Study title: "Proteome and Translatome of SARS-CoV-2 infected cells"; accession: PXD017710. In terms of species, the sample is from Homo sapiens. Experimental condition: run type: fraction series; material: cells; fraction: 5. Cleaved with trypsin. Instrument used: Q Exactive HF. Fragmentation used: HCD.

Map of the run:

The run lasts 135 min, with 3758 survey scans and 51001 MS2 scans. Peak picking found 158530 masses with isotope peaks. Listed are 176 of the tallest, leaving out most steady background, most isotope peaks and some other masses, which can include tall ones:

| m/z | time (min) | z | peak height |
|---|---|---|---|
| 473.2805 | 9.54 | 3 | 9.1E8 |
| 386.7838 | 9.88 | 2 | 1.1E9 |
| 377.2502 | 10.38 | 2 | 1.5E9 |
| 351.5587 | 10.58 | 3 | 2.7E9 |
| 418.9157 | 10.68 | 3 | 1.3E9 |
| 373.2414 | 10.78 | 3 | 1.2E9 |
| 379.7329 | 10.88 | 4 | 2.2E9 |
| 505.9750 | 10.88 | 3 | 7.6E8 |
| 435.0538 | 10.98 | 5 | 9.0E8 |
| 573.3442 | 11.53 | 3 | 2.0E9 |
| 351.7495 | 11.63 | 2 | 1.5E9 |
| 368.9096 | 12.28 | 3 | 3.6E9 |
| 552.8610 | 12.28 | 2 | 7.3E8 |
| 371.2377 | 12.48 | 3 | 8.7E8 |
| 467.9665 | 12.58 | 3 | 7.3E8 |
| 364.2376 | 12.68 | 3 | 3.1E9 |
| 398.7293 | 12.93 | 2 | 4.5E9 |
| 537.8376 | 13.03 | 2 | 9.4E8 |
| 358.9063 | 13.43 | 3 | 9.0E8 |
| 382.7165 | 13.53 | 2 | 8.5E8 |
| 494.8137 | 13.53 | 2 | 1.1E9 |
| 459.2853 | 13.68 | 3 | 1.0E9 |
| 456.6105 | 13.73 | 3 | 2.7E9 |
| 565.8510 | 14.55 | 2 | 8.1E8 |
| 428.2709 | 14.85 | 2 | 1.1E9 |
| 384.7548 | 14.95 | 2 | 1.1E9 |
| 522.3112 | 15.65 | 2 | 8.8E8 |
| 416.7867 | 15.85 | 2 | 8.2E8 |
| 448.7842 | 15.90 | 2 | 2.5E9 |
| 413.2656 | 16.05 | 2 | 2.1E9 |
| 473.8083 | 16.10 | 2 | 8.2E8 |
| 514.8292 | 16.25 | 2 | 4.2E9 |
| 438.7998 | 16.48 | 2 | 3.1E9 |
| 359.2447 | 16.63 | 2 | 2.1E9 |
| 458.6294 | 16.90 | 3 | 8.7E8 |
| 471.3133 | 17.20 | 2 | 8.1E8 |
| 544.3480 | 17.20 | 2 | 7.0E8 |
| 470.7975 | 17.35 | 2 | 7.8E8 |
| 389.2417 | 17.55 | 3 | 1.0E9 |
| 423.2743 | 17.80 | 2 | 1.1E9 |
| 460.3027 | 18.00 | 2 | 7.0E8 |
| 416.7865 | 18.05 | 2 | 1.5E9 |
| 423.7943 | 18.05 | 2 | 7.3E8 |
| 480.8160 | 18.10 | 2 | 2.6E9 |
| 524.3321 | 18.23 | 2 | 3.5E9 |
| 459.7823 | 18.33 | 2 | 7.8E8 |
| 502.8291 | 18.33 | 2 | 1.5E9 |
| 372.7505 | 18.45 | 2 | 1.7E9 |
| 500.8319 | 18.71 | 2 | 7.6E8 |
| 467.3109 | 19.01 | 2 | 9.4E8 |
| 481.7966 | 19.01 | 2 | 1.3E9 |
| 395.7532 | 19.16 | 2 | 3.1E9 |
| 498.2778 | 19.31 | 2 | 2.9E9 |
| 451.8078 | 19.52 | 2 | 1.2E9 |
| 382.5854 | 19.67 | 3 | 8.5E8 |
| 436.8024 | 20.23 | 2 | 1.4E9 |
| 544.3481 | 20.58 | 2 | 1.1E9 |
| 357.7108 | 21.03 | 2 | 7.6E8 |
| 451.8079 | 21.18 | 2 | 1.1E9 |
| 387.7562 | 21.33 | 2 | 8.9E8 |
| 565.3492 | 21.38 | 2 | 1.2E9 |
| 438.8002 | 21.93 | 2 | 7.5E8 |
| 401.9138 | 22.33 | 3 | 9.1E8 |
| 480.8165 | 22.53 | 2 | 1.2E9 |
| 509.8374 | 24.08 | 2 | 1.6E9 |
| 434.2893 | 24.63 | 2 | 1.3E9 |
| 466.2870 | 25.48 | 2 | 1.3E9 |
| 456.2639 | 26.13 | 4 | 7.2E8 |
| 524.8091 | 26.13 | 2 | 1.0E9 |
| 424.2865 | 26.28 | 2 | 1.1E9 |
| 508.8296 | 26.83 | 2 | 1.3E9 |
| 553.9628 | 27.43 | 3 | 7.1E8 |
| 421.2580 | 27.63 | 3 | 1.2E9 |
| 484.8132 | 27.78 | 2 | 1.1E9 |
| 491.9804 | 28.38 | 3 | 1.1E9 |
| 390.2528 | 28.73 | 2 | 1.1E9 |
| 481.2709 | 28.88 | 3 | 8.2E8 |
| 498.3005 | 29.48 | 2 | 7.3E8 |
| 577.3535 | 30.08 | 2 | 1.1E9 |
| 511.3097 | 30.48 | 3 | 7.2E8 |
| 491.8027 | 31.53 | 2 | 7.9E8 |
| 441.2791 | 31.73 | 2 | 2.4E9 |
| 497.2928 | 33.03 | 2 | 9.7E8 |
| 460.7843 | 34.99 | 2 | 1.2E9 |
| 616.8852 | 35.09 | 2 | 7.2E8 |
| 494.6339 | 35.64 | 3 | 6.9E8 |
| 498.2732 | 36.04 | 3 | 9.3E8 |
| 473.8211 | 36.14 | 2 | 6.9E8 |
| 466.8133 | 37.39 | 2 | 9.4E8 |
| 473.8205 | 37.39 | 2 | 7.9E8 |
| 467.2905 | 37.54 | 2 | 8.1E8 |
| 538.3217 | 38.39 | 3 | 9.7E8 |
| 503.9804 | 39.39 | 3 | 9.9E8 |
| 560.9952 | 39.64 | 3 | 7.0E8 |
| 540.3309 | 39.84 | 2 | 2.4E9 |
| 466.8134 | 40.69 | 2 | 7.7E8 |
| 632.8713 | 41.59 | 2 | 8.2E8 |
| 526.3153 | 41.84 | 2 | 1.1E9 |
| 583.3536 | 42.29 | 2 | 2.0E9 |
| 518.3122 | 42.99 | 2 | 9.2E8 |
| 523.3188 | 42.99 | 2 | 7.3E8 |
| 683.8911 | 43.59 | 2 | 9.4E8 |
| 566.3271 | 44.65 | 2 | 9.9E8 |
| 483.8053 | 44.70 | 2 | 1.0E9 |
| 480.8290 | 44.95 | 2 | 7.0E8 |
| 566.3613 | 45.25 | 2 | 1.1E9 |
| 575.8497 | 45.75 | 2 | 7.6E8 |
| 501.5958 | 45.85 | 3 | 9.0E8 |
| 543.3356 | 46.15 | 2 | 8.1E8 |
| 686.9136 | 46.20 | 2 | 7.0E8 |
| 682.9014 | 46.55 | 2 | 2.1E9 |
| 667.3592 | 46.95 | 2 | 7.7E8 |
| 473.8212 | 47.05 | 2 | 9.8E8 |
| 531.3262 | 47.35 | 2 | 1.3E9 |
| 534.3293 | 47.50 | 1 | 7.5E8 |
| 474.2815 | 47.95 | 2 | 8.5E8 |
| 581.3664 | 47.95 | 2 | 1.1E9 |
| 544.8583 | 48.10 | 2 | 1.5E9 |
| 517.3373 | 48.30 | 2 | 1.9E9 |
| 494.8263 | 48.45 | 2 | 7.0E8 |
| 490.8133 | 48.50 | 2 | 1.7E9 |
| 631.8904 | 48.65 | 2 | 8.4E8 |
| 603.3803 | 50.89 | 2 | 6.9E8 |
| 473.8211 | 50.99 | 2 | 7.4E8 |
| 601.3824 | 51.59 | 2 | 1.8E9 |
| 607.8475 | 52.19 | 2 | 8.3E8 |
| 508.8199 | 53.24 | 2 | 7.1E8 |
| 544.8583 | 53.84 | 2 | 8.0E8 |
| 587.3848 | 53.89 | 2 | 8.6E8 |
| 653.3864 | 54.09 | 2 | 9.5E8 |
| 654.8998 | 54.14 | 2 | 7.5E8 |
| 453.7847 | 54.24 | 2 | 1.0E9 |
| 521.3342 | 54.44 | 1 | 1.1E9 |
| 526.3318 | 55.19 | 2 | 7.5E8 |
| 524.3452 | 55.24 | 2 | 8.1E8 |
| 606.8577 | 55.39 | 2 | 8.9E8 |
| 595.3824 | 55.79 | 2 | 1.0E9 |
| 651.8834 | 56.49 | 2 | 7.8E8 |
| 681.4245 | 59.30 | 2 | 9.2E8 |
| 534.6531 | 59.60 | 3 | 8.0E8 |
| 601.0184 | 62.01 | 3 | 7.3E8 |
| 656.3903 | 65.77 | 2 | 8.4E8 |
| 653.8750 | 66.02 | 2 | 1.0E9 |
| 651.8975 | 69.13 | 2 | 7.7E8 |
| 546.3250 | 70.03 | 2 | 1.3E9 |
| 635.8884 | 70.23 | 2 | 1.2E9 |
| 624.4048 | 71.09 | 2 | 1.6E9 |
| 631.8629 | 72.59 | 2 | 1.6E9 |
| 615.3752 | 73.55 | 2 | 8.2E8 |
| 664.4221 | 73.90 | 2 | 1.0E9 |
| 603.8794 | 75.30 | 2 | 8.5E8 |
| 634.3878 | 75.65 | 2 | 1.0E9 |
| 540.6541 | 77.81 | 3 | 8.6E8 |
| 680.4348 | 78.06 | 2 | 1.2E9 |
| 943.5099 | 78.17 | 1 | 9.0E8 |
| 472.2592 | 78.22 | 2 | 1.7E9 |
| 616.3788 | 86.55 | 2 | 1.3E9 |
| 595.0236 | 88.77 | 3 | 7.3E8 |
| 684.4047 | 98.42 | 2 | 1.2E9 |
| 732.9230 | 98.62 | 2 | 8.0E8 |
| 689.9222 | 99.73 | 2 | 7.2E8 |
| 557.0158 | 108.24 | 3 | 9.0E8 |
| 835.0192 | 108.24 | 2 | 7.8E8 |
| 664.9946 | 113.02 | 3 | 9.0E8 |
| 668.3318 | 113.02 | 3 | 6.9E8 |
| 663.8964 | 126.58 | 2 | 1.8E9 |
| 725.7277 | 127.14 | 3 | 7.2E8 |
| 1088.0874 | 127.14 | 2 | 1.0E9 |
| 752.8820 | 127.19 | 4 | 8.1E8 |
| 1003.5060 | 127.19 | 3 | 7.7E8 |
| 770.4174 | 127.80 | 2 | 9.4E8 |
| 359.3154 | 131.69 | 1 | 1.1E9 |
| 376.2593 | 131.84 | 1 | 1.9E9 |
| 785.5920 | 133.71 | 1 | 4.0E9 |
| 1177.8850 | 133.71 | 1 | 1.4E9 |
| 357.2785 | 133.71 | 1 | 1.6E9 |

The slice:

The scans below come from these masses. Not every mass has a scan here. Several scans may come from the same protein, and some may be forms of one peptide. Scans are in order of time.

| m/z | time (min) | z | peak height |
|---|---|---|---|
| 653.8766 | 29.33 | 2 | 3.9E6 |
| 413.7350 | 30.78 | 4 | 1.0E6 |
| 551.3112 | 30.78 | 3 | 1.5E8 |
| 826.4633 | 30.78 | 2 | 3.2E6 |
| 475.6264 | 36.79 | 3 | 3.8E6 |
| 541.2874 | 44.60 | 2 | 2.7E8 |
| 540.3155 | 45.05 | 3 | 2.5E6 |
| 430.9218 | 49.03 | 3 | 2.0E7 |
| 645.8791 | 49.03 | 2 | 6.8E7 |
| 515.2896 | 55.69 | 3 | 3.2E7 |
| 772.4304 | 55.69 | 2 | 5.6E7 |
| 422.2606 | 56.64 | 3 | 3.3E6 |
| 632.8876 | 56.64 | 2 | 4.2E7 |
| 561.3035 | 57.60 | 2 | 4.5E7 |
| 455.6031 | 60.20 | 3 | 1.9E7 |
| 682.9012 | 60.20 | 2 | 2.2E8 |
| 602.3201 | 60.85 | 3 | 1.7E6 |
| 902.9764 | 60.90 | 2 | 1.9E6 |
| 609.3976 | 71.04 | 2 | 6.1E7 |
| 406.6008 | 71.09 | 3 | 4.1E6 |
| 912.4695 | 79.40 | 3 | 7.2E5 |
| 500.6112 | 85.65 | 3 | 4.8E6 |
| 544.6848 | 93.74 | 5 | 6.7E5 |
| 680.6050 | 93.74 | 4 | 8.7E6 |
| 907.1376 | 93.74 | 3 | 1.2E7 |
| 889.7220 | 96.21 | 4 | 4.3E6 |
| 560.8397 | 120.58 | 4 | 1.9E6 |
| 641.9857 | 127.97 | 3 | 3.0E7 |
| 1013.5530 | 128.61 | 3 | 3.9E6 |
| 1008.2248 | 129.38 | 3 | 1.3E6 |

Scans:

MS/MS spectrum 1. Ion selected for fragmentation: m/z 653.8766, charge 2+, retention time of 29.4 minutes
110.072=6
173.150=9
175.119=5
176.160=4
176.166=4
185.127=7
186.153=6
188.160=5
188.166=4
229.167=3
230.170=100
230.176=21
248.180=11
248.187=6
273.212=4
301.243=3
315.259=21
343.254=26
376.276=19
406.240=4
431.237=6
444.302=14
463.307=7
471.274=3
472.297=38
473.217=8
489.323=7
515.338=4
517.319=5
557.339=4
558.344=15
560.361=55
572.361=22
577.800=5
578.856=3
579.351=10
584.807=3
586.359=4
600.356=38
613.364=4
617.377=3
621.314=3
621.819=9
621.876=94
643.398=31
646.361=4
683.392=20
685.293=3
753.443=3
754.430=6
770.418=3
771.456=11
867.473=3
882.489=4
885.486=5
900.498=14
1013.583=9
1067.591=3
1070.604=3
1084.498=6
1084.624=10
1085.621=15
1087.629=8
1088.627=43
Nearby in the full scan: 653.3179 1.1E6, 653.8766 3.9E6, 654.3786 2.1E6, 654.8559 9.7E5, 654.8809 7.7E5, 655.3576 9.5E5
Match: (tmt)-LEQM(ox)PSK(tmt) [confident]
Peaks accounted for: {"cleaved tag": 230.170, "a(1)": 315.259, "b(1)": 343.254, "y(1)": 376.276, "a(2)": 444.302, "y(2)": 463.307, "b(2)": 472.297, "y(3)": 560.361, "a(3)": 572.361, "b(3)": 600.356, "parent-CH4SO 2+": 621.876, "y(4)-CH4SO": 643.398, "b(4)-CH4SO": 683.392, "y(5)-CH4SO": 771.456, "b(6)-CH4SO": 867.473, "y(6)-CH4SO": 900.498}

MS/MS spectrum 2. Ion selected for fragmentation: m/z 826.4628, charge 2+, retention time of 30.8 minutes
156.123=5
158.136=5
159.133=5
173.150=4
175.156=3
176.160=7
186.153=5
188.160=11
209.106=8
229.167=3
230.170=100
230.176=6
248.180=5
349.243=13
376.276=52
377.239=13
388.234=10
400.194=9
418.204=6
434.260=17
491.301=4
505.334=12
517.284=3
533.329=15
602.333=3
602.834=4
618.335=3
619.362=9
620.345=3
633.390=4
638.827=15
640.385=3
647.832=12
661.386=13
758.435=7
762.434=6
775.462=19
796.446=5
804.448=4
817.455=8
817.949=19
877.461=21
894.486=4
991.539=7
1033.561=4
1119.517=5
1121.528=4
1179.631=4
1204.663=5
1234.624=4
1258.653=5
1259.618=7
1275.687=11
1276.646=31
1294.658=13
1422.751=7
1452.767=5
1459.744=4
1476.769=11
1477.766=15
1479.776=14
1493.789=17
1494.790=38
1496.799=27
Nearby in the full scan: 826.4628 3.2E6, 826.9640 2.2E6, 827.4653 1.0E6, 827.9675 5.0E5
Match: (tmt)-FGVQTDRQDK(tmt) [confident]
Peaks accounted for: {"cleaved tag": 230.170, "a(1)": 349.243, "y(1)": 376.276, "b(1)": 377.239, "internal-DRQ": 400.194, "b(2)": 434.260, "y(2)": 491.301, "a(3)": 505.334, "b(7) 2+": 517.284, "b(3)": 533.329, "y(3)-NH3": 602.333, "y(3)": 619.362, "a(4)": 633.390, "b(9) 2+": 638.827, "b(4)": 661.386, "y(4)-NH3": 758.435, "b(5)": 762.434, "y(4)": 775.462, "parent-H2O 2+": 817.455, "parent-NH3 2+": 817.949, "b(6)": 877.461, "y(6)": 991.539, "b(7)": 1033.561, "b(9)-NH3": 1259.618, "y(9)": 1275.687, "b(9)": 1276.646}

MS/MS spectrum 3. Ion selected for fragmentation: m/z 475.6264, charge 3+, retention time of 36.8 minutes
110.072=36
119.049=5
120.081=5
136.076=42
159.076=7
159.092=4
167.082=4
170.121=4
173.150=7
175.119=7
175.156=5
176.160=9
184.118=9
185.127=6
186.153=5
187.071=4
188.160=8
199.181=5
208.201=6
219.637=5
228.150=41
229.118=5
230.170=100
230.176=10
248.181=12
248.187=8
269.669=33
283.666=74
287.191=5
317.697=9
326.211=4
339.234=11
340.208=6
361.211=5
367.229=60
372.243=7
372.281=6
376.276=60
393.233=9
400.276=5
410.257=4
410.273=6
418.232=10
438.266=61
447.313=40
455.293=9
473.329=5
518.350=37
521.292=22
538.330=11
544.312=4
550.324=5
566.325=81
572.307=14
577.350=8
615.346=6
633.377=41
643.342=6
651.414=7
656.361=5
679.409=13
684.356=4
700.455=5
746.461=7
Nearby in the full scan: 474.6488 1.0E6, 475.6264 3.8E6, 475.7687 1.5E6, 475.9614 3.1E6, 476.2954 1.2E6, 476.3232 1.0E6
Match: (tmt)-HAQLLDAAK(tmt) [confident]
Peaks accounted for: {"Imm-H": 110.072, "internal-DA-CO": 159.076, "b(1) 2+": 184.118, "internal-DA": 187.071, "b(2) 2+": 219.637, "internal-LD": 229.118, "cleaved tag": 230.170, "b(3) 2+": 283.666, "a(1)": 339.234, "b(4) 2+": 340.208, "b(1)": 367.229, "y(1)": 376.276, "a(2)": 410.273, "b(2)": 438.266, "y(2)": 447.313, "y(3)": 518.350, "a(3)": 538.330, "b(3)": 566.325, "y(4)": 633.377, "a(4)": 651.414, "b(4)": 679.409, "y(5)": 746.461}

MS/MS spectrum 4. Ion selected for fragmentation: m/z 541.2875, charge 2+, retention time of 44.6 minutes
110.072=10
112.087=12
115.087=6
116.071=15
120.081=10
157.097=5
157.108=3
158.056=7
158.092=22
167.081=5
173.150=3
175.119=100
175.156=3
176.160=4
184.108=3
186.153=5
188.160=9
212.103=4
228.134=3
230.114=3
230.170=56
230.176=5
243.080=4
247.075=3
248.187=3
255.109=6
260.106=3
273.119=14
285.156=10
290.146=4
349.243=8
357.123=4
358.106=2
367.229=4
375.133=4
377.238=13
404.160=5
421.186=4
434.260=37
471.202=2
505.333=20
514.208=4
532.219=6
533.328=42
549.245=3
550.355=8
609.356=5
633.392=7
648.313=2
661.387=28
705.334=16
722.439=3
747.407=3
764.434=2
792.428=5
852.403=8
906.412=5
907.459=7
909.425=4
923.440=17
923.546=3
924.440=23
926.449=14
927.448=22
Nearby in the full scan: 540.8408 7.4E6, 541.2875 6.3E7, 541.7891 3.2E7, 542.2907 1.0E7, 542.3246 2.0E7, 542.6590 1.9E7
Match: (tmt)-FGVQMDR [confident]
Peaks accounted for: {"Imm-R-NH3": 112.087, "Imm-F": 120.081, "internal-GV": 157.097, "y(1)-H2O": 157.108, "y(1)-NH3": 158.092, "y(1)": 175.119, "internal-VQ": 228.134, "cleaved tag": 230.170, "internal-MD": 247.075, "internal-QM": 260.106, "y(2)-NH3": 273.119, "internal-GVQ": 285.156, "y(2)": 290.146, "a(1)": 349.243, "internal-QMD": 375.133, "b(1)": 377.238, "y(3)-NH3": 404.160, "y(3)": 421.186, "b(2)": 434.260, "a(3)": 505.333, "y(4)-NH3": 532.219, "b(3)": 533.328, "y(4)": 549.245, "a(4)": 633.392, "y(5)": 648.313, "b(4)": 661.387, "y(6)": 705.334, "a(5)": 764.434, "b(5)": 792.428, "b(6)": 907.459}

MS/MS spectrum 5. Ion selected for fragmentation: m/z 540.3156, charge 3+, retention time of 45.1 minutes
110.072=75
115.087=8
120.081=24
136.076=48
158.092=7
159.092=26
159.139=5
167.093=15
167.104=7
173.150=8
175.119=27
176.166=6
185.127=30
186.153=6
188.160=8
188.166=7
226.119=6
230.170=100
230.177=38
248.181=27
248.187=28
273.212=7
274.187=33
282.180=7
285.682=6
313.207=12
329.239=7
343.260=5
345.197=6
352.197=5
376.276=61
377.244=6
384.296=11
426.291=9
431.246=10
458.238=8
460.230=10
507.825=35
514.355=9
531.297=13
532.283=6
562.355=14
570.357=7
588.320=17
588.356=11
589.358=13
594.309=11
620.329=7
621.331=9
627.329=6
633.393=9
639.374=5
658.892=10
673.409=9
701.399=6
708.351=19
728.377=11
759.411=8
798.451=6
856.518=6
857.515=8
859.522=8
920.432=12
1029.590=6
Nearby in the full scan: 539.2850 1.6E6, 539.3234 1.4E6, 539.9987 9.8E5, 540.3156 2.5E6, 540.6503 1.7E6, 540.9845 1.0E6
Match: (tmt)-ERETLQAWK(tmt) [fairly confident]
Peaks accounted for: {"Imm-W": 159.092, "cleaved tag": 230.170, "y(1)": 376.276, "y(2)": 562.355, "b(3)-NH3": 627.329, "y(3)": 633.393, "b(4)-NH3": 728.377, "y(5)-NH3": 857.515}

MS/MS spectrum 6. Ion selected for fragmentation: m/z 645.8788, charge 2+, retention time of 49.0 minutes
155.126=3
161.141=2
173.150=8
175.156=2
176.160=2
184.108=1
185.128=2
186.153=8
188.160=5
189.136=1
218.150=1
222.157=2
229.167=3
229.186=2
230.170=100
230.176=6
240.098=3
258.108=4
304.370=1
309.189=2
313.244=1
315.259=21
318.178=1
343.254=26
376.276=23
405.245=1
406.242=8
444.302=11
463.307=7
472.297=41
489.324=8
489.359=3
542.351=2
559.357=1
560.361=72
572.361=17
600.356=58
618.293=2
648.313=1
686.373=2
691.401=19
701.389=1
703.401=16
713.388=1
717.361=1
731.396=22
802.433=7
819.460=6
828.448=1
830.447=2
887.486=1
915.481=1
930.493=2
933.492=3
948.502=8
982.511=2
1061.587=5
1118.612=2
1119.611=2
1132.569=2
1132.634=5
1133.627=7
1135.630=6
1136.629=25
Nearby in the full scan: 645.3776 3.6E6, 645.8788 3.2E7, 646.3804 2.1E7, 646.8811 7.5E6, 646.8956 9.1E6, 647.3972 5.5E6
Compared with scan 1, the neutral mass is about 16.00 Da lighter. The peaks in common include scan 1's b(1), b(2), b(3), y(1), y(2) and y(3).
Match: (tmt)-LEQMPSK(tmt) [confident]
Peaks accounted for: {"cleaved tag": 230.170, "internal-EQ-H2O": 240.098, "internal-EQ": 258.108, "a(1)": 315.259, "b(1)": 343.254, "y(1)": 376.276, "a(2)": 444.302, "y(2)": 463.307, "b(2)": 472.297, "y(3)-H2O": 542.351, "y(3)": 560.361, "a(3)": 572.361, "b(3)": 600.356, "y(4)": 691.401, "a(4)": 703.401, "b(4)-H2O": 713.388, "b(4)": 731.396, "y(5)-NH3": 802.433, "y(5)": 819.460, "b(5)": 828.448, "a(6)": 887.486, "b(6)": 915.481, "y(6)-H2O": 930.493, "y(6)": 948.502}

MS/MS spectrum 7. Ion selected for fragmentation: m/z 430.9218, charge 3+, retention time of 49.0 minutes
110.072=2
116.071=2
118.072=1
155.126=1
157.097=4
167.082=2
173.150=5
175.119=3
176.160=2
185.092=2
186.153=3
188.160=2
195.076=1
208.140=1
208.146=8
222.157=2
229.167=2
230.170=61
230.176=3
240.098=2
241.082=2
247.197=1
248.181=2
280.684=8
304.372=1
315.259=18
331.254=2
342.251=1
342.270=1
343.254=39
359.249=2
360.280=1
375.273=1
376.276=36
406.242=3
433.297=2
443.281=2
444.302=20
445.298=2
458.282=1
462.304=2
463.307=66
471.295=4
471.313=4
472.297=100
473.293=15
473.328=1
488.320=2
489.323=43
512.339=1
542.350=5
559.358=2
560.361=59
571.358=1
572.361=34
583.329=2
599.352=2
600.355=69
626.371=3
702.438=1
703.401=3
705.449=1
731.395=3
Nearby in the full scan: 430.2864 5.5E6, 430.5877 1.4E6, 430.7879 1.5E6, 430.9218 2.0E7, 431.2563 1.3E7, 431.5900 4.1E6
Same neutral mass as scan 6, at another charge and at about the same time. The peaks in common include that scan's b(1), b(2), b(3), b(4), y(1), y(2) and y(3).
Match: (tmt)-LEQMPSK(tmt) [confident]
Peaks accounted for: {"internal-PS-CO": 157.097, "internal-PS-H2O": 167.082, "internal-PS": 185.092, "cleaved tag": 230.170, "y(3) 2+": 280.684, "a(1)": 315.259, "b(1)": 343.254, "y(1)-NH3": 359.249, "y(1)": 376.276, "a(2)": 444.302, "y(2)-H2O": 445.298, "y(2)": 463.307, "b(2)": 472.297, "y(3)-H2O": 542.350, "y(3)": 560.361, "a(3)": 572.361, "b(3)-NH3": 583.329, "b(3)": 600.355, "a(4)": 703.401, "b(4)": 731.395}

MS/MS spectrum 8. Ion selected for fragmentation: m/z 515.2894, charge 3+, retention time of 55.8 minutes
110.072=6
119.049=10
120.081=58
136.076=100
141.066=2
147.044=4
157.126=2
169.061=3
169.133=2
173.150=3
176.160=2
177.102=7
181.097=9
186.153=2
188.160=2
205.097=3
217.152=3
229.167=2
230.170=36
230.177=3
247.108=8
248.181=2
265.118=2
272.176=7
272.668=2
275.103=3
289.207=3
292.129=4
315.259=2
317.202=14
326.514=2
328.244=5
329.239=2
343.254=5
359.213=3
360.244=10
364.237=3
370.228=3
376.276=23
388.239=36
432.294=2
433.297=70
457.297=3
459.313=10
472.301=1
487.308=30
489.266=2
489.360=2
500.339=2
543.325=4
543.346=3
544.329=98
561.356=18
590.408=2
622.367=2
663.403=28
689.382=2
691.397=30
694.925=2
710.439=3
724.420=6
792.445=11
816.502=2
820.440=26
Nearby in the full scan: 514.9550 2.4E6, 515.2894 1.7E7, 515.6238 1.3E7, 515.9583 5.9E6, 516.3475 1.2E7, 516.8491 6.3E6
Match: (tmt)-SAVGFEYQGK(tmt) [confident]
Peaks accounted for: {"Imm-F": 120.081, "Imm-Y": 136.076, "internal-GF-CO": 177.102, "internal-GF": 205.097, "y(2) 2+": 217.152, "cleaved tag": 230.170, "y(3)-NH3 2+": 272.668, "a(1)": 289.207, "internal-YQ": 292.129, "b(1)": 317.202, "a(2)": 360.244, "b(2)-H2O": 370.228, "y(1)": 376.276, "b(2)": 388.239, "y(2)": 433.297, "a(3)": 459.313, "b(3)": 487.308, "y(3)-H2O": 543.346, "b(4)": 544.329, "y(3)": 561.356, "a(5)": 663.403, "b(5)": 691.397, "y(4)": 724.420, "a(6)": 792.445, "b(6)": 820.440}

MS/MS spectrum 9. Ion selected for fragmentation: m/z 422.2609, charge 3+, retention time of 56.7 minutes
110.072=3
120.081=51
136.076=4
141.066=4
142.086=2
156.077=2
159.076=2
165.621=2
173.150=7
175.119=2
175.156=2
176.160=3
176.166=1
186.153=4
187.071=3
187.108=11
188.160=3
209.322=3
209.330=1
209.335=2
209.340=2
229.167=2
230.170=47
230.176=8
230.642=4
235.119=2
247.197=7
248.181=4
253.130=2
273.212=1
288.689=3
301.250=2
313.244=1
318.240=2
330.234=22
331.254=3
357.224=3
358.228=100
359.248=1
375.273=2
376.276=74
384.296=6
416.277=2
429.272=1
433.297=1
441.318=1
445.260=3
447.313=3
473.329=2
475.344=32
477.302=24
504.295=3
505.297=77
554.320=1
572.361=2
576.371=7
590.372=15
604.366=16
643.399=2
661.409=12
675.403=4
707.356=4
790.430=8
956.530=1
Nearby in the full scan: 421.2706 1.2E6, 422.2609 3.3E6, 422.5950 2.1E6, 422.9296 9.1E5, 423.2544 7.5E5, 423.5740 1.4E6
Match: (tmt)-QFVADVK(tmt) [confident]
Peaks accounted for: {"Imm-F": 120.081, "internal-AD-CO": 159.076, "internal-AD": 187.071, "cleaved tag": 230.170, "a(1)": 330.234, "b(1)": 358.228, "y(1)-NH3": 359.248, "y(1)": 376.276, "y(2)": 475.344, "a(2)": 477.302, "b(2)": 505.297, "y(3)-H2O": 572.361, "a(3)": 576.371, "y(3)": 590.372, "b(3)": 604.366, "y(4)-H2O": 643.399, "y(4)": 661.409, "b(4)": 675.403, "b(5)": 790.430}

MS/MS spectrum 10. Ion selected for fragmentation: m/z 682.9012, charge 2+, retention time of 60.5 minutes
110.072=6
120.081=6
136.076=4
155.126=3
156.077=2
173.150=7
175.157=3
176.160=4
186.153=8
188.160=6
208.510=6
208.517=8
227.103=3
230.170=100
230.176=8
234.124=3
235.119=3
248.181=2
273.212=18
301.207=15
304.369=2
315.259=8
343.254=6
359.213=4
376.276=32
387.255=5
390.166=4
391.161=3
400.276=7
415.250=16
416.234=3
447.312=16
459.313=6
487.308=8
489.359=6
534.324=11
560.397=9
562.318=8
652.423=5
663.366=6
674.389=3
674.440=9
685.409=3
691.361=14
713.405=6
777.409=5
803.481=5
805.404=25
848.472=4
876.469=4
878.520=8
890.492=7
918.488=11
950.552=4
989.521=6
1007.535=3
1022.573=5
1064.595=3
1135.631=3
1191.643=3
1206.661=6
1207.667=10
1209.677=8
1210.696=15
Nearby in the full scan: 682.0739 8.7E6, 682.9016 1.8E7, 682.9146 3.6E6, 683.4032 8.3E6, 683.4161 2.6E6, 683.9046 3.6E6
Match: (tmt)-ANFENLAK(tmt) [confident]
Peaks accounted for: {"Imm-F": 120.081, "cleaved tag": 230.170, "a(1)": 273.212, "b(1)": 301.207, "y(1)": 376.276, "a(2)": 387.255, "internal-NFE": 391.161, "b(2)": 415.250, "y(2)": 447.312, "a(3)": 534.324, "y(3)": 560.397, "b(3)": 562.318, "a(4)": 663.366, "parent-NH3 2+": 674.389, "y(4)": 674.440, "b(4)": 691.361, "a(5)": 777.409, "y(5)": 803.481, "b(5)": 805.404, "a(6)": 890.492, "b(6)": 918.488, "y(6)": 950.552, "b(7)": 989.521, "y(7)": 1064.595}

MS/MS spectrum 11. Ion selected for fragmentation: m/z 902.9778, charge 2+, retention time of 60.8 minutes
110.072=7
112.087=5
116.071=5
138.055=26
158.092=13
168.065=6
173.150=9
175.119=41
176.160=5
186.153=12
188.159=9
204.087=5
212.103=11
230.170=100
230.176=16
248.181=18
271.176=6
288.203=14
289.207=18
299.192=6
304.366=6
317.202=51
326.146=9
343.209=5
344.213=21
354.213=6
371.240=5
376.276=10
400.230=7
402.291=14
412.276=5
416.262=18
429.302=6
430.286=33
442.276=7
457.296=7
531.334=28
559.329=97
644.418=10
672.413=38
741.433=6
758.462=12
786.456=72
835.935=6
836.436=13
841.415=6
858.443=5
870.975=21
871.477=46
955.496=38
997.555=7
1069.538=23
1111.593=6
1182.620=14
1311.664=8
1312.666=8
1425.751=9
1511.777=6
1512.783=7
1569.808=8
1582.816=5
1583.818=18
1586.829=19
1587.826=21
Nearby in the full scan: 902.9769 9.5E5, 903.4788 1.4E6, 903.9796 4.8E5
Match: (tmt)-SLELNPNNSTAM(ox)LR [confident]
Peaks accounted for: {"Imm-R-NH3": 112.087, "y(1)-NH3": 158.092, "y(1)": 175.119, "internal-NP": 212.103, "cleaved tag": 230.170, "y(2)-NH3": 271.176, "y(2)": 288.203, "a(1)": 289.207, "b(1)": 317.202, "internal-NPN": 326.146, "y(3)-CH4SO": 371.240, "a(2)": 402.291, "b(2)-H2O": 412.276, "b(2)": 430.286, "y(4)-CH4SO": 442.276, "a(3)": 531.334, "b(3)": 559.329, "a(4)": 644.418, "b(4)": 672.413, "a(5)": 758.462, "b(5)": 786.456, "y(8)-CH4SO": 858.443, "parent-CH4SO 2+": 870.975, "y(9)-CH4SO": 955.496, "b(7)": 997.555, "y(10)-CH4SO": 1069.538, "b(8)": 1111.593, "y(11)-CH4SO": 1182.620, "y(12)-CH4SO": 1311.664, "y(12)-CH4SO iso1": 1312.666}

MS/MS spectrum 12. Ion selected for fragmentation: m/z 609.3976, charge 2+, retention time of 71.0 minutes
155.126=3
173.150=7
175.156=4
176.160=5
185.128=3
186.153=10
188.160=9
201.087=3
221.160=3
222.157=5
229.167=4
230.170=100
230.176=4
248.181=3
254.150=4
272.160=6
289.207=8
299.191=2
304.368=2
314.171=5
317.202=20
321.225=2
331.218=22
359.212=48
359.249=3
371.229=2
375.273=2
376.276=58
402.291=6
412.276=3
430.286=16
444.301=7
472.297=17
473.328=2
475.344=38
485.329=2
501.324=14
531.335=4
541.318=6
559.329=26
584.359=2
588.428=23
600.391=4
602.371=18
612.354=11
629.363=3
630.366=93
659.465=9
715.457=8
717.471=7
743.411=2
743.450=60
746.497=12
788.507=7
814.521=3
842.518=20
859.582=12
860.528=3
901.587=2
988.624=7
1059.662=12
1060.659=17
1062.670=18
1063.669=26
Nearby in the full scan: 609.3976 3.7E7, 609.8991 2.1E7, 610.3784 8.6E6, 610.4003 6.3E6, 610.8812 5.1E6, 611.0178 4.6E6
Match: (tmt)-ELSALVK(tmt) [fairly confident]; (tmt)-SLAEIVK(tmt) [doubtful]
Fragments explained for the first candidate: {"internal-AL": 185.128, "cleaved tag": 230.170, "internal-LSA-H2O": 254.150, "internal-LSA": 272.160, "a(1)": 331.218, "b(1)": 359.212, "y(1)-NH3": 359.249, "internal-SALV": 371.229, "y(1)": 376.276, "a(2)": 444.301, "b(2)": 472.297, "y(2)": 475.344, "a(3)": 531.335, "b(3)-H2O": 541.318, "b(3)": 559.329, "y(3)": 588.428, "parent-H2O 2+": 600.391, "a(4)": 602.371, "b(4)-H2O": 612.354, "b(4)": 630.366, "y(4)": 659.465, "a(5)": 715.457, "b(5)": 743.450, "y(5)": 746.497, "a(6)": 814.521, "b(6)": 842.518, "y(6)": 859.582}

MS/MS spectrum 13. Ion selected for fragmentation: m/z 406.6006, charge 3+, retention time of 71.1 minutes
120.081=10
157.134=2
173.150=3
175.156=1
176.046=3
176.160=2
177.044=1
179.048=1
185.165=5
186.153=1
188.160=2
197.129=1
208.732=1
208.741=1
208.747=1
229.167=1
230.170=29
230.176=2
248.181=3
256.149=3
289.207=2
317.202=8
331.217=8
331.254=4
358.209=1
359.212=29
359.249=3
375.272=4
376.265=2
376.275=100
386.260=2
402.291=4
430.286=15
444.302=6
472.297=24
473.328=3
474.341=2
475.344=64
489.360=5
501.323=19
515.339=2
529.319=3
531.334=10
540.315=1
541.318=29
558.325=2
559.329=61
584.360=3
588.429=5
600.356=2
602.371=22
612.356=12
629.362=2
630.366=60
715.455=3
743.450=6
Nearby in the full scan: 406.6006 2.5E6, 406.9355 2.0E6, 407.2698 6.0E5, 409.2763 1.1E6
The same neutral mass as scan 12, in a different charge state and at about the same time. Shared peaks include scan 12's b(1), b(2), b(3), b(4), b(5), y(1), y(2) and y(3).
Match: (tmt)-ELSALVK(tmt) [confident]
Peaks accounted for: {"cleaved tag": 230.170, "a(1)": 331.217, "b(1)": 359.212, "y(1)-NH3": 359.249, "y(1)": 376.275, "a(2)": 444.302, "b(2)": 472.297, "y(2)": 475.344, "a(3)": 531.334, "b(3)-H2O": 541.318, "b(3)": 559.329, "y(3)": 588.429, "a(4)": 602.371, "b(4)-H2O": 612.356, "b(4)": 630.366, "a(5)": 715.455, "b(5)": 743.450}

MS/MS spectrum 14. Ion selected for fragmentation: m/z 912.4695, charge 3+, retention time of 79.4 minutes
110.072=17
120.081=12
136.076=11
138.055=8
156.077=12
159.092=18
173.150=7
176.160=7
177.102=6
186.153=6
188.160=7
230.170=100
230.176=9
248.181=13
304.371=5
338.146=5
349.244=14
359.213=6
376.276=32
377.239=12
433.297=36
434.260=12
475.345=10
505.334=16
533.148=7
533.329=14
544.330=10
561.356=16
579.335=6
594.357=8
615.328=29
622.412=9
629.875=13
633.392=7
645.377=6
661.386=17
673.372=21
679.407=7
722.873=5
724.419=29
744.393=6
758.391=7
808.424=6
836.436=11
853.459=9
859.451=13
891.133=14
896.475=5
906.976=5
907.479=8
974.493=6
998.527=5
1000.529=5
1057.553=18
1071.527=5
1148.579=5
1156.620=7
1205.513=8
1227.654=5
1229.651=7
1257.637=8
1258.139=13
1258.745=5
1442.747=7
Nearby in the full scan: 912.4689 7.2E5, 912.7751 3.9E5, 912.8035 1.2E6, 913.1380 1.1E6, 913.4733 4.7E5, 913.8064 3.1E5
Relative to scan 8, this peptide measures about 1191.54 Da heavier. The peaks in common include scan 8's y(1), y(2), y(3) and y(4).
Match: (tmt)-FGVQM(ox)DRVDQSAVGFEYQGK(tmt) [confident]
Peaks accounted for: {"Imm-F": 120.081, "Imm-Y": 136.076, "cleaved tag": 230.170, "a(1)": 349.244, "y(1)": 376.276, "b(1)": 377.239, "y(2)": 433.297, "b(2)": 434.260, "a(3)": 505.334, "b(3)": 533.329, "y(3)-NH3": 544.330, "y(3)": 561.356, "a(4)": 633.392, "b(4)": 661.386, "y(4)": 724.419, "b(5)": 808.424, "y(5)-NH3": 836.436, "y(5)": 853.459, "b(6)-CH4SO": 859.451, "parent-CH4SO 3+": 891.133, "y(14) 2+": 906.976, "y(14) 2+ iso1": 907.479, "y(6)": 1000.529, "y(7)": 1057.553, "y(8)": 1156.620, "y(9)": 1227.654, "b(9)-CH4SO": 1229.651, "y(11)": 1442.747}

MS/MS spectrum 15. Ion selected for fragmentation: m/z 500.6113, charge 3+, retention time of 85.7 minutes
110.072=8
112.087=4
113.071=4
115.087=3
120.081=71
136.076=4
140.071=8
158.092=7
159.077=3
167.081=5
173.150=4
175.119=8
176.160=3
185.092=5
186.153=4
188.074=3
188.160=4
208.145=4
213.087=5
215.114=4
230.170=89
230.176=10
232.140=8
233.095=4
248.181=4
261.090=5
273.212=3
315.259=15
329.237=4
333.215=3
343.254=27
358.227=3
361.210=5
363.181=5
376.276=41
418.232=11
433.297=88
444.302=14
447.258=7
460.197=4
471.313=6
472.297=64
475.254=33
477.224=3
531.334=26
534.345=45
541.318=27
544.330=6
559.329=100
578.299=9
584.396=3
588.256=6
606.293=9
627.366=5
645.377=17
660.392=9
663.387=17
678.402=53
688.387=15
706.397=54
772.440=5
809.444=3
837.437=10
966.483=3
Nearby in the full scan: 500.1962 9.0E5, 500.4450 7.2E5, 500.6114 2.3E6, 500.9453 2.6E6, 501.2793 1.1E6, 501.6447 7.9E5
Match: (tmt)-LESFMETGK(tmt) [confident]
Peaks accounted for: {"Imm-F": 120.081, "internal-TG": 159.077, "cleaved tag": 230.170, "internal-ME-CO": 233.095, "internal-ME": 261.090, "a(1)": 315.259, "b(1)": 343.254, "y(1)": 376.276, "y(2)": 433.297, "a(2)": 444.302, "b(2)": 472.297, "a(3)": 531.334, "y(3)": 534.345, "b(3)-H2O": 541.318, "b(3)": 559.329, "y(4)-H2O": 645.377, "y(4)": 663.387, "a(4)": 678.402, "b(4)-H2O": 688.387, "b(4)": 706.397, "a(5)": 809.444, "b(5)": 837.437, "b(6)": 966.483}

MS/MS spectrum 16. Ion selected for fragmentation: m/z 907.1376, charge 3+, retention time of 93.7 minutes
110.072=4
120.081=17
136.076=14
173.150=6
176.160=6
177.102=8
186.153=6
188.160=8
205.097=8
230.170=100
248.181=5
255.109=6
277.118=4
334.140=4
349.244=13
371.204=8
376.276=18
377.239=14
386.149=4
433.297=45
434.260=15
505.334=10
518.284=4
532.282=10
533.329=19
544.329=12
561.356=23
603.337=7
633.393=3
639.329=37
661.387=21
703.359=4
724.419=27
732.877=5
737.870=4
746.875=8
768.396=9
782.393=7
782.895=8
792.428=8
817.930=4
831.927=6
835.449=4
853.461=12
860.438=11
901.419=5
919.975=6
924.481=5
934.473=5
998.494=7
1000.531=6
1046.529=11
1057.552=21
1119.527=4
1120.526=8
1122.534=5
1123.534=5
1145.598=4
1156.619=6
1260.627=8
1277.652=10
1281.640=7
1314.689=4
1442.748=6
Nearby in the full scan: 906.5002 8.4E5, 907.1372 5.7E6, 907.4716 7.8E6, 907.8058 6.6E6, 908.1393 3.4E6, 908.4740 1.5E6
Relative to scan 14, this peptide measures about 16.00 Da lighter. Recurring here: that scan's y(2), y(3), y(4), y(5), y(6), y(7), y(8) and y(11). Moved by the same mass: that scan's b(5) to 792.428.
Match: (tmt)-FGVQMDRVDQSAVGFEYQGK(tmt) [confident]
Peaks accounted for: {"Imm-F": 120.081, "Imm-Y": 136.076, "internal-GF-CO": 177.102, "internal-GF": 205.097, "cleaved tag": 230.170, "internal-FE": 277.118, "internal-GFE": 334.140, "a(1)": 349.244, "internal-DRV": 371.204, "y(1)": 376.276, "b(1)": 377.239, "y(2)": 433.297, "b(2)": 434.260, "a(3)": 505.334, "b(7) 2+": 532.282, "b(3)": 533.329, "y(3)-NH3": 544.329, "y(3)": 561.356, "a(4)": 633.393, "b(9) 2+": 639.329, "b(4)": 661.387, "b(10) 2+": 703.359, "y(4)": 724.419, "b(11)-H2O 2+": 737.870, "b(11) 2+": 746.875, "b(12) 2+": 782.393, "b(12) 2+ iso1": 782.895, "b(5)": 792.428, "b(13) 2+": 831.927, "y(5)-H2O": 835.449, "y(5)": 853.461, "b(14) 2+": 860.438, "b(16) 2+": 998.494, "y(6)": 1000.531, "b(7)-NH3": 1046.529, "y(7)": 1057.552, "b(8)-NH3": 1145.598, "y(8)": 1156.619, "b(9)-NH3": 1260.627, "b(9)": 1277.652, "y(10)": 1314.689, "y(11)": 1442.748}

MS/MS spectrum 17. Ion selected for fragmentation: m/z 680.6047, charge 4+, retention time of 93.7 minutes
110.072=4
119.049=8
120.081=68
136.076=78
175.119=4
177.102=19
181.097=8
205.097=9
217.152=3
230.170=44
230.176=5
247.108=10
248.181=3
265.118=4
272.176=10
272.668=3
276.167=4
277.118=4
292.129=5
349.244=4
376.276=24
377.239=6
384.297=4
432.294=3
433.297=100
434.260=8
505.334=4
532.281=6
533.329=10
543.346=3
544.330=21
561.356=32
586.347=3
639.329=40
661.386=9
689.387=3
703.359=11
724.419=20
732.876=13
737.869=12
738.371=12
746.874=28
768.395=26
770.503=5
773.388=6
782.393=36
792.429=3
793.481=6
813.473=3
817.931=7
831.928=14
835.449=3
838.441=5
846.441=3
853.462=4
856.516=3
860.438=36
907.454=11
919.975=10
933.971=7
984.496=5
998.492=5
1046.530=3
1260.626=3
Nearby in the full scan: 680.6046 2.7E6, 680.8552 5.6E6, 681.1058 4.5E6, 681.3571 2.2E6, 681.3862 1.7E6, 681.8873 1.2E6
The same neutral mass as scan 16, at another charge and at about the same time. Recurring here: scan 16's b(13) 2+, b(14) 2+, b(16) 2+, y(1), y(2), y(3), y(4) and y(5).
Match: (tmt)-FGVQMDRVDQSAVGFEYQGK(tmt) [confident]
Peaks accounted for: {"Imm-F": 120.081, "Imm-Y": 136.076, "internal-GF-CO": 177.102, "internal-GF": 205.097, "y(2) 2+": 217.152, "cleaved tag": 230.170, "y(3)-NH3 2+": 272.668, "internal-FE": 277.118, "internal-YQ": 292.129, "a(1)": 349.244, "y(1)": 376.276, "b(1)": 377.239, "y(2)": 433.297, "b(2)": 434.260, "a(3)": 505.334, "b(7) 2+": 532.281, "b(3)": 533.329, "y(3)-H2O": 543.346, "y(3)-NH3": 544.330, "y(3)": 561.356, "b(9) 2+": 639.329, "b(4)": 661.386, "b(10) 2+": 703.359, "y(4)": 724.419, "b(11)-H2O 2+": 737.869, "b(11)-H2O 2+ iso1": 738.371, "b(11) 2+": 746.874, "b(12)-H2O 2+": 773.388, "b(12) 2+": 782.393, "b(5)": 792.429, "b(13) 2+": 831.928, "y(5)-H2O": 835.449, "y(5)": 853.462, "b(14) 2+": 860.438, "b(6)": 907.454, "b(15) 2+": 933.971, "b(16) 2+": 998.492, "b(7)-NH3": 1046.530, "b(9)-NH3": 1260.626}

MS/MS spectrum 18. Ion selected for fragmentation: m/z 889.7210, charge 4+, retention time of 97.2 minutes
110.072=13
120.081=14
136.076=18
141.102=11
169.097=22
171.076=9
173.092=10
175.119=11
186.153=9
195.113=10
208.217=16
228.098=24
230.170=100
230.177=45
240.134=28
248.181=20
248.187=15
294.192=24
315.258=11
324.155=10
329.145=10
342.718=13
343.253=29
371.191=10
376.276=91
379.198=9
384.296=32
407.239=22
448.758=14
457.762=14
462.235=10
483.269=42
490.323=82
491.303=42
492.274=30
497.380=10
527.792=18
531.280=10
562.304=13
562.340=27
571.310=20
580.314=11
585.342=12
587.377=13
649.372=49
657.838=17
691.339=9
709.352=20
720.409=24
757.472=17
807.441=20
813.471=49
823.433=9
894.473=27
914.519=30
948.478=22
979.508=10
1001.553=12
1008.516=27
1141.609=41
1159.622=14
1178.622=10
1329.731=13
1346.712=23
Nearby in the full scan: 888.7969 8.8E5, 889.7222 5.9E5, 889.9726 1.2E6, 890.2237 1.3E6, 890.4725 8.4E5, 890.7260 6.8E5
Match: (tmt)-IFPPETSASVAATPPPSTASAPAAVNSSASADK(tmt) [confident]
Peaks accounted for: {"Imm-F": 120.081, "internal-AP-CO": 141.102, "internal-AP": 169.097, "internal-AT": 173.092, "internal-PP": 195.113, "cleaved tag": 230.170, "internal-APA": 240.134, "a(1)": 315.258, "internal-PPE": 324.155, "b(1)": 343.253, "y(1)": 376.276, "internal-PPPS": 379.198, "b(2)": 490.323, "y(2)": 491.303, "y(3)": 562.340, "b(3)": 587.377, "y(4)": 649.372, "y(5)": 720.409, "y(6)": 807.441, "b(5)": 813.471, "y(7)": 894.473, "b(6)": 914.519, "y(19) 2+": 979.508, "b(7)": 1001.553, "y(8)": 1008.516, "b(9)-H2O": 1141.609, "b(9)": 1159.622, "y(10)": 1178.622, "b(11)": 1329.731, "y(12)": 1346.712}

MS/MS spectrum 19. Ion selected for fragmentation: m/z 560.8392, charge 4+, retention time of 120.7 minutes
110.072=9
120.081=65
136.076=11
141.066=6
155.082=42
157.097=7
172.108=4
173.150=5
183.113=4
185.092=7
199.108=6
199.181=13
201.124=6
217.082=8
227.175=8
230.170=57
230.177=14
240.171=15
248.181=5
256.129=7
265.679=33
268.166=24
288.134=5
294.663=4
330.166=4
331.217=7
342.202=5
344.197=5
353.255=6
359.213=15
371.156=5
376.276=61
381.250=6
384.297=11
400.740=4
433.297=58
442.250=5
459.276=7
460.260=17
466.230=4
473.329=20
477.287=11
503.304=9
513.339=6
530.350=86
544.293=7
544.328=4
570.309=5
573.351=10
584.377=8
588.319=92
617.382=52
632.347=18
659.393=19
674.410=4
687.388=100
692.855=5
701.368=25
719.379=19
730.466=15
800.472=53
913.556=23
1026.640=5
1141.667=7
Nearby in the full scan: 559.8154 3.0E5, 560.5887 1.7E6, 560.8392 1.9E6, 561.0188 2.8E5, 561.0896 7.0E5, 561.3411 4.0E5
Match: (tmt)-ETQVILLDTPGIISPGK(tmt) selected as M+1 [confident]
Peaks accounted for: {"internal-PG": 155.082, "internal-SP-CO": 157.097, "internal-IS-H2O": 183.113, "internal-SP": 185.092, "internal-TP": 199.108, "internal-IL-CO": 199.181, "internal-IS": 201.124, "internal-DT": 217.082, "internal-IL": 227.175, "cleaved tag": 230.170, "internal-TPG": 256.129, "y(3) 2+": 265.679, "internal-PGI": 268.166, "internal-LDT": 330.166, "a(1)": 331.217, "internal-LLD": 342.202, "b(1)": 359.213, "internal-DTPG": 371.156, "y(1)": 376.276, "internal-PGII": 381.250, "y(2)": 433.297, "b(2)-H2O": 442.250, "b(2)": 460.260, "y(3)": 530.350, "b(3)-H2O": 570.309, "b(3)": 588.319, "y(4)": 617.382, "a(4)": 659.393, "b(4)": 687.388, "y(5)": 730.466, "b(5)": 800.472, "b(6)": 913.556, "b(7)": 1026.640, "b(8)": 1141.667}

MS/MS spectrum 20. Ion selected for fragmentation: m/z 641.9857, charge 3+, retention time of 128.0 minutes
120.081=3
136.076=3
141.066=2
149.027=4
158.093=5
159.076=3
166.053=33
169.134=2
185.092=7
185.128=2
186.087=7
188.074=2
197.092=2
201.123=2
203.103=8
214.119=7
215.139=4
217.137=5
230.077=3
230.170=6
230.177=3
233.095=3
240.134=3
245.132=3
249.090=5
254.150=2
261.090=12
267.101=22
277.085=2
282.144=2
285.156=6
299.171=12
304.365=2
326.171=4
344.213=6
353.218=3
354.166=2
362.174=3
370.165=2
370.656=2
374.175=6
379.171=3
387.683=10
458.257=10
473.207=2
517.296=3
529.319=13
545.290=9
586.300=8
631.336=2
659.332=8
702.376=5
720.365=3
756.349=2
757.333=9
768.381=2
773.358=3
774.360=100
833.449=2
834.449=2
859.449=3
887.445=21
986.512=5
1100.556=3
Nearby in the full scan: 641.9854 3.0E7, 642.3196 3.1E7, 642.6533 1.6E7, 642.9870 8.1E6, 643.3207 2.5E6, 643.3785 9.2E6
Match: (tmt)-NNSNDIVNAIMELTM(ox) [confident]
Peaks accounted for: {"internal-NA-CO": 158.093, "y(1)": 166.053, "internal-AI": 185.128, "internal-NA": 186.087, "y(2)-CH4SO": 203.103, "internal-VN": 214.119, "internal-LT": 215.139, "internal-IM-CO": 217.137, "internal-ND": 230.077, "cleaved tag": 230.170, "internal-ME-CO": 233.095, "internal-IM": 245.132, "y(2)-H2O": 249.090, "internal-ME": 261.090, "y(2)": 267.101, "internal-VNA": 285.156, "internal-NAI": 299.171, "b(1)": 344.213, "y(3)-H2O": 362.174, "internal-IME": 374.175, "b(2)": 458.257, "a(3)": 517.296, "b(3)": 545.290, "a(4)": 631.336, "b(4)": 659.332, "b(5)-H2O": 756.349, "b(5)-NH3": 757.333, "b(5)": 774.360, "a(6)": 859.449, "b(6)": 887.445, "b(7)": 986.512, "b(8)": 1100.556}

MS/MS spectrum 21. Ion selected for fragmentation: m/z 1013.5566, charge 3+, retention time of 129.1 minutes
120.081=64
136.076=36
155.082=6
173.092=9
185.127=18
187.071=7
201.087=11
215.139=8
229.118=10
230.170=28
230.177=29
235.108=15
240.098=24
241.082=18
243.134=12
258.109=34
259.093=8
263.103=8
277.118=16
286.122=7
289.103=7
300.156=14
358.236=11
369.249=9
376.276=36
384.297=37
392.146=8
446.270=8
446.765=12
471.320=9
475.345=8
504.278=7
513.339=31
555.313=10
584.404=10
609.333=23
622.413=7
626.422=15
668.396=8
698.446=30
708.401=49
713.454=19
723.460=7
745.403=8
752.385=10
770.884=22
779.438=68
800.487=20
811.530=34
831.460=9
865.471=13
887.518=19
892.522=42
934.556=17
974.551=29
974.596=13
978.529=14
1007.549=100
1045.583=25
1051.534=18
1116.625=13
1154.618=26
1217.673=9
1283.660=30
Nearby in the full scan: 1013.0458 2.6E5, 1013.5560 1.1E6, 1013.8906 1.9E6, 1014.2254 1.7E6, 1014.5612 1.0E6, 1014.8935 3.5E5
Match: (tmt)-EVM(ox)FLGELEEILDVIEPSQFVK(tmt) [fairly confident]
Peaks accounted for: {"Imm-F": 120.081, "cleaved tag": 230.170, "internal-LGE": 300.156, "y(1)": 376.276, "y(2)": 475.345, "y(3)": 622.413, "b(4)": 752.385, "b(5)": 865.471, "y(6)": 934.556, "parent-H2O 3+": 1007.549, "y(7)-H2O": 1045.583, "b(7)": 1051.534, "y(19) 2+": 1217.673}

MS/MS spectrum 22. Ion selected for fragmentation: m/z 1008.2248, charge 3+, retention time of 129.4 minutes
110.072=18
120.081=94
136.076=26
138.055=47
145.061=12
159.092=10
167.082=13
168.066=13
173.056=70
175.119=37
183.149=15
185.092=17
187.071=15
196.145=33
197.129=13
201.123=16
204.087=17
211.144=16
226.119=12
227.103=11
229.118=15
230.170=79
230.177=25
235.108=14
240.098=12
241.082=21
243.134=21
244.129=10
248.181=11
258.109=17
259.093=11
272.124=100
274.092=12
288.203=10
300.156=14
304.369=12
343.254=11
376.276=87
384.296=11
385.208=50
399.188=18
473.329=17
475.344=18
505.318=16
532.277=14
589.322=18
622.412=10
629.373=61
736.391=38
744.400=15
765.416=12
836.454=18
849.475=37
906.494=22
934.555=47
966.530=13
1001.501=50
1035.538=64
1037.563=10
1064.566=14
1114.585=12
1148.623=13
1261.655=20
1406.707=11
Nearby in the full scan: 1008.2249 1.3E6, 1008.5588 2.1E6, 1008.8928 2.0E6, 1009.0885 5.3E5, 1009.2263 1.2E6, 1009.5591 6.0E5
Relative to scan 21, the neutral mass is about 16.00 Da lighter. Shared peaks include that scan's y(1), y(2), y(3) and y(6). Shifted by that mass: scan 21's b(4) to 736.391, b(5) to 849.475, b(7) to 1035.538.
Match: (tmt)-EVMFLGELEEILDVIEPSQFVK(tmt) [confident]
Peaks accounted for: {"Imm-F": 120.081, "cleaved tag": 230.170, "internal-LGE": 300.156, "y(1)": 376.276, "y(2)": 475.344, "b(3)": 589.322, "y(3)": 622.412, "y(9)-H2O 2+": 629.373, "b(4)": 736.391, "b(5)": 849.475, "b(6)": 906.494, "y(6)": 934.555, "b(7)": 1035.538, "b(8)": 1148.623, "b(10)": 1406.707}

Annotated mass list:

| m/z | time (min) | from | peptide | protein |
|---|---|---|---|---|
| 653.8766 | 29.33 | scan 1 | (tmt)-LEQM(ox)PSK(tmt) | PARP1 |
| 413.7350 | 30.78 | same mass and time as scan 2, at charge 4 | (tmt)-FGVQTDRQDK(tmt) | CTTN |
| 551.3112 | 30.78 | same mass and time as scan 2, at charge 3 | (tmt)-FGVQTDRQDK(tmt) | CTTN |
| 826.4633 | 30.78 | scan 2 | (tmt)-FGVQTDRQDK(tmt) | CTTN |
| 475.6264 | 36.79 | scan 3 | (tmt)-HAQLLDAAK(tmt) | RENBP |
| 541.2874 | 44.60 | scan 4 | (tmt)-FGVQMDR | CTTN |
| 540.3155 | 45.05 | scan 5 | (tmt)-ERETLQAWK(tmt) | RENBP |
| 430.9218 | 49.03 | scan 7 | (tmt)-LEQMPSK(tmt) | PARP1 |
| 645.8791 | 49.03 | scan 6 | (tmt)-LEQMPSK(tmt) | PARP1 |
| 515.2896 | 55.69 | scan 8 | (tmt)-SAVGFEYQGK(tmt) | CTTN |
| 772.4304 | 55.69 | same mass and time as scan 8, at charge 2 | (tmt)-SAVGFEYQGK(tmt) | CTTN |
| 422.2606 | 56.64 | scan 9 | (tmt)-QFVADVK(tmt) | SUGT1 |
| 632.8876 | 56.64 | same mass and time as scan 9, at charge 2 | (tmt)-QFVADVK(tmt) | SUGT1 |
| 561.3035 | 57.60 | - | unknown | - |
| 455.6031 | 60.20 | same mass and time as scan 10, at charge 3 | (tmt)-ANFENLAK(tmt) | CTTN |
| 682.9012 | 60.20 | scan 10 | (tmt)-ANFENLAK(tmt) | CTTN |
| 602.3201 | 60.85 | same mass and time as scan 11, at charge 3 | (tmt)-SLELNPNNSTAM(ox)LR | SUGT1 |
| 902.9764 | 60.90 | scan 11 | (tmt)-SLELNPNNSTAM(ox)LR | SUGT1 |
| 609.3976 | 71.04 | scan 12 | (tmt)-ELSALVK(tmt) | SUGT1 |
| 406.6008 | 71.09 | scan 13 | (tmt)-ELSALVK(tmt) | SUGT1 |
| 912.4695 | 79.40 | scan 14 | (tmt)-FGVQM(ox)DRVDQSAVGFEYQGK(tmt) | CTTN |
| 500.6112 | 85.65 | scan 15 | (tmt)-LESFMETGK(tmt) | PRKRA |
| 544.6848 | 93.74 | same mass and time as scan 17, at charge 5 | (tmt)-FGVQMDRVDQSAVGFEYQGK(tmt) | CTTN |
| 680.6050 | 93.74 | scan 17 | (tmt)-FGVQMDRVDQSAVGFEYQGK(tmt) | CTTN |
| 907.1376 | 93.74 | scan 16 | (tmt)-FGVQMDRVDQSAVGFEYQGK(tmt) | CTTN |
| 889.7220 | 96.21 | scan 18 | (tmt)-IFPPETSASVAATPPPSTASAPAAVNSSASADK(tmt) | PARP1 |
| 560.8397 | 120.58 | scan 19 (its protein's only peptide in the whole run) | (tmt)-ETQVILLDTPGIISPGK(tmt) selected as M+1 | ERAL1 (rests on one peptide) |
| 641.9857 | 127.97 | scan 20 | (tmt)-NNSNDIVNAIMELTM(ox) | NACA |
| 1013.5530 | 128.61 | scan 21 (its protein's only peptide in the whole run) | (tmt)-EVM(ox)FLGELEEILDVIEPSQFVK(tmt) | PPP2R5E (rests on one peptide) |
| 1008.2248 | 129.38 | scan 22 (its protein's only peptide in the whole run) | (tmt)-EVMFLGELEEILDVIEPSQFVK(tmt) | PPP2R5E (rests on one peptide) |

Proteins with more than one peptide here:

- Scans 1, 6, 7 and 18: 2 peptides of Poly [ADP-ribose] polymerase 1 (PARP1, P09874). These scans cover residues 356-388 and 601-607 of its 1014 residues.
- Scans 2, 4, 8, 10, 14, 16 and 17: 5 peptides of Src substrate cortactin (CTTN, Q14247). These scans cover residues 125-144, 236-245 and 352-359 of its 550 residues.
- Scans 3 and 5: 2 peptides of N-acylglucosamine 2-epimerase (RENBP, P51606). These scans cover residues 14-22 and 87-95 of its 427 residues.
- Scans 9, 11, 12 and 13: 3 peptides of Protein SGT1 homolog (SUGT1, Q9Y2Z0). These scans cover residues 71-84, 205-211 and 268-274 of its 365 residues.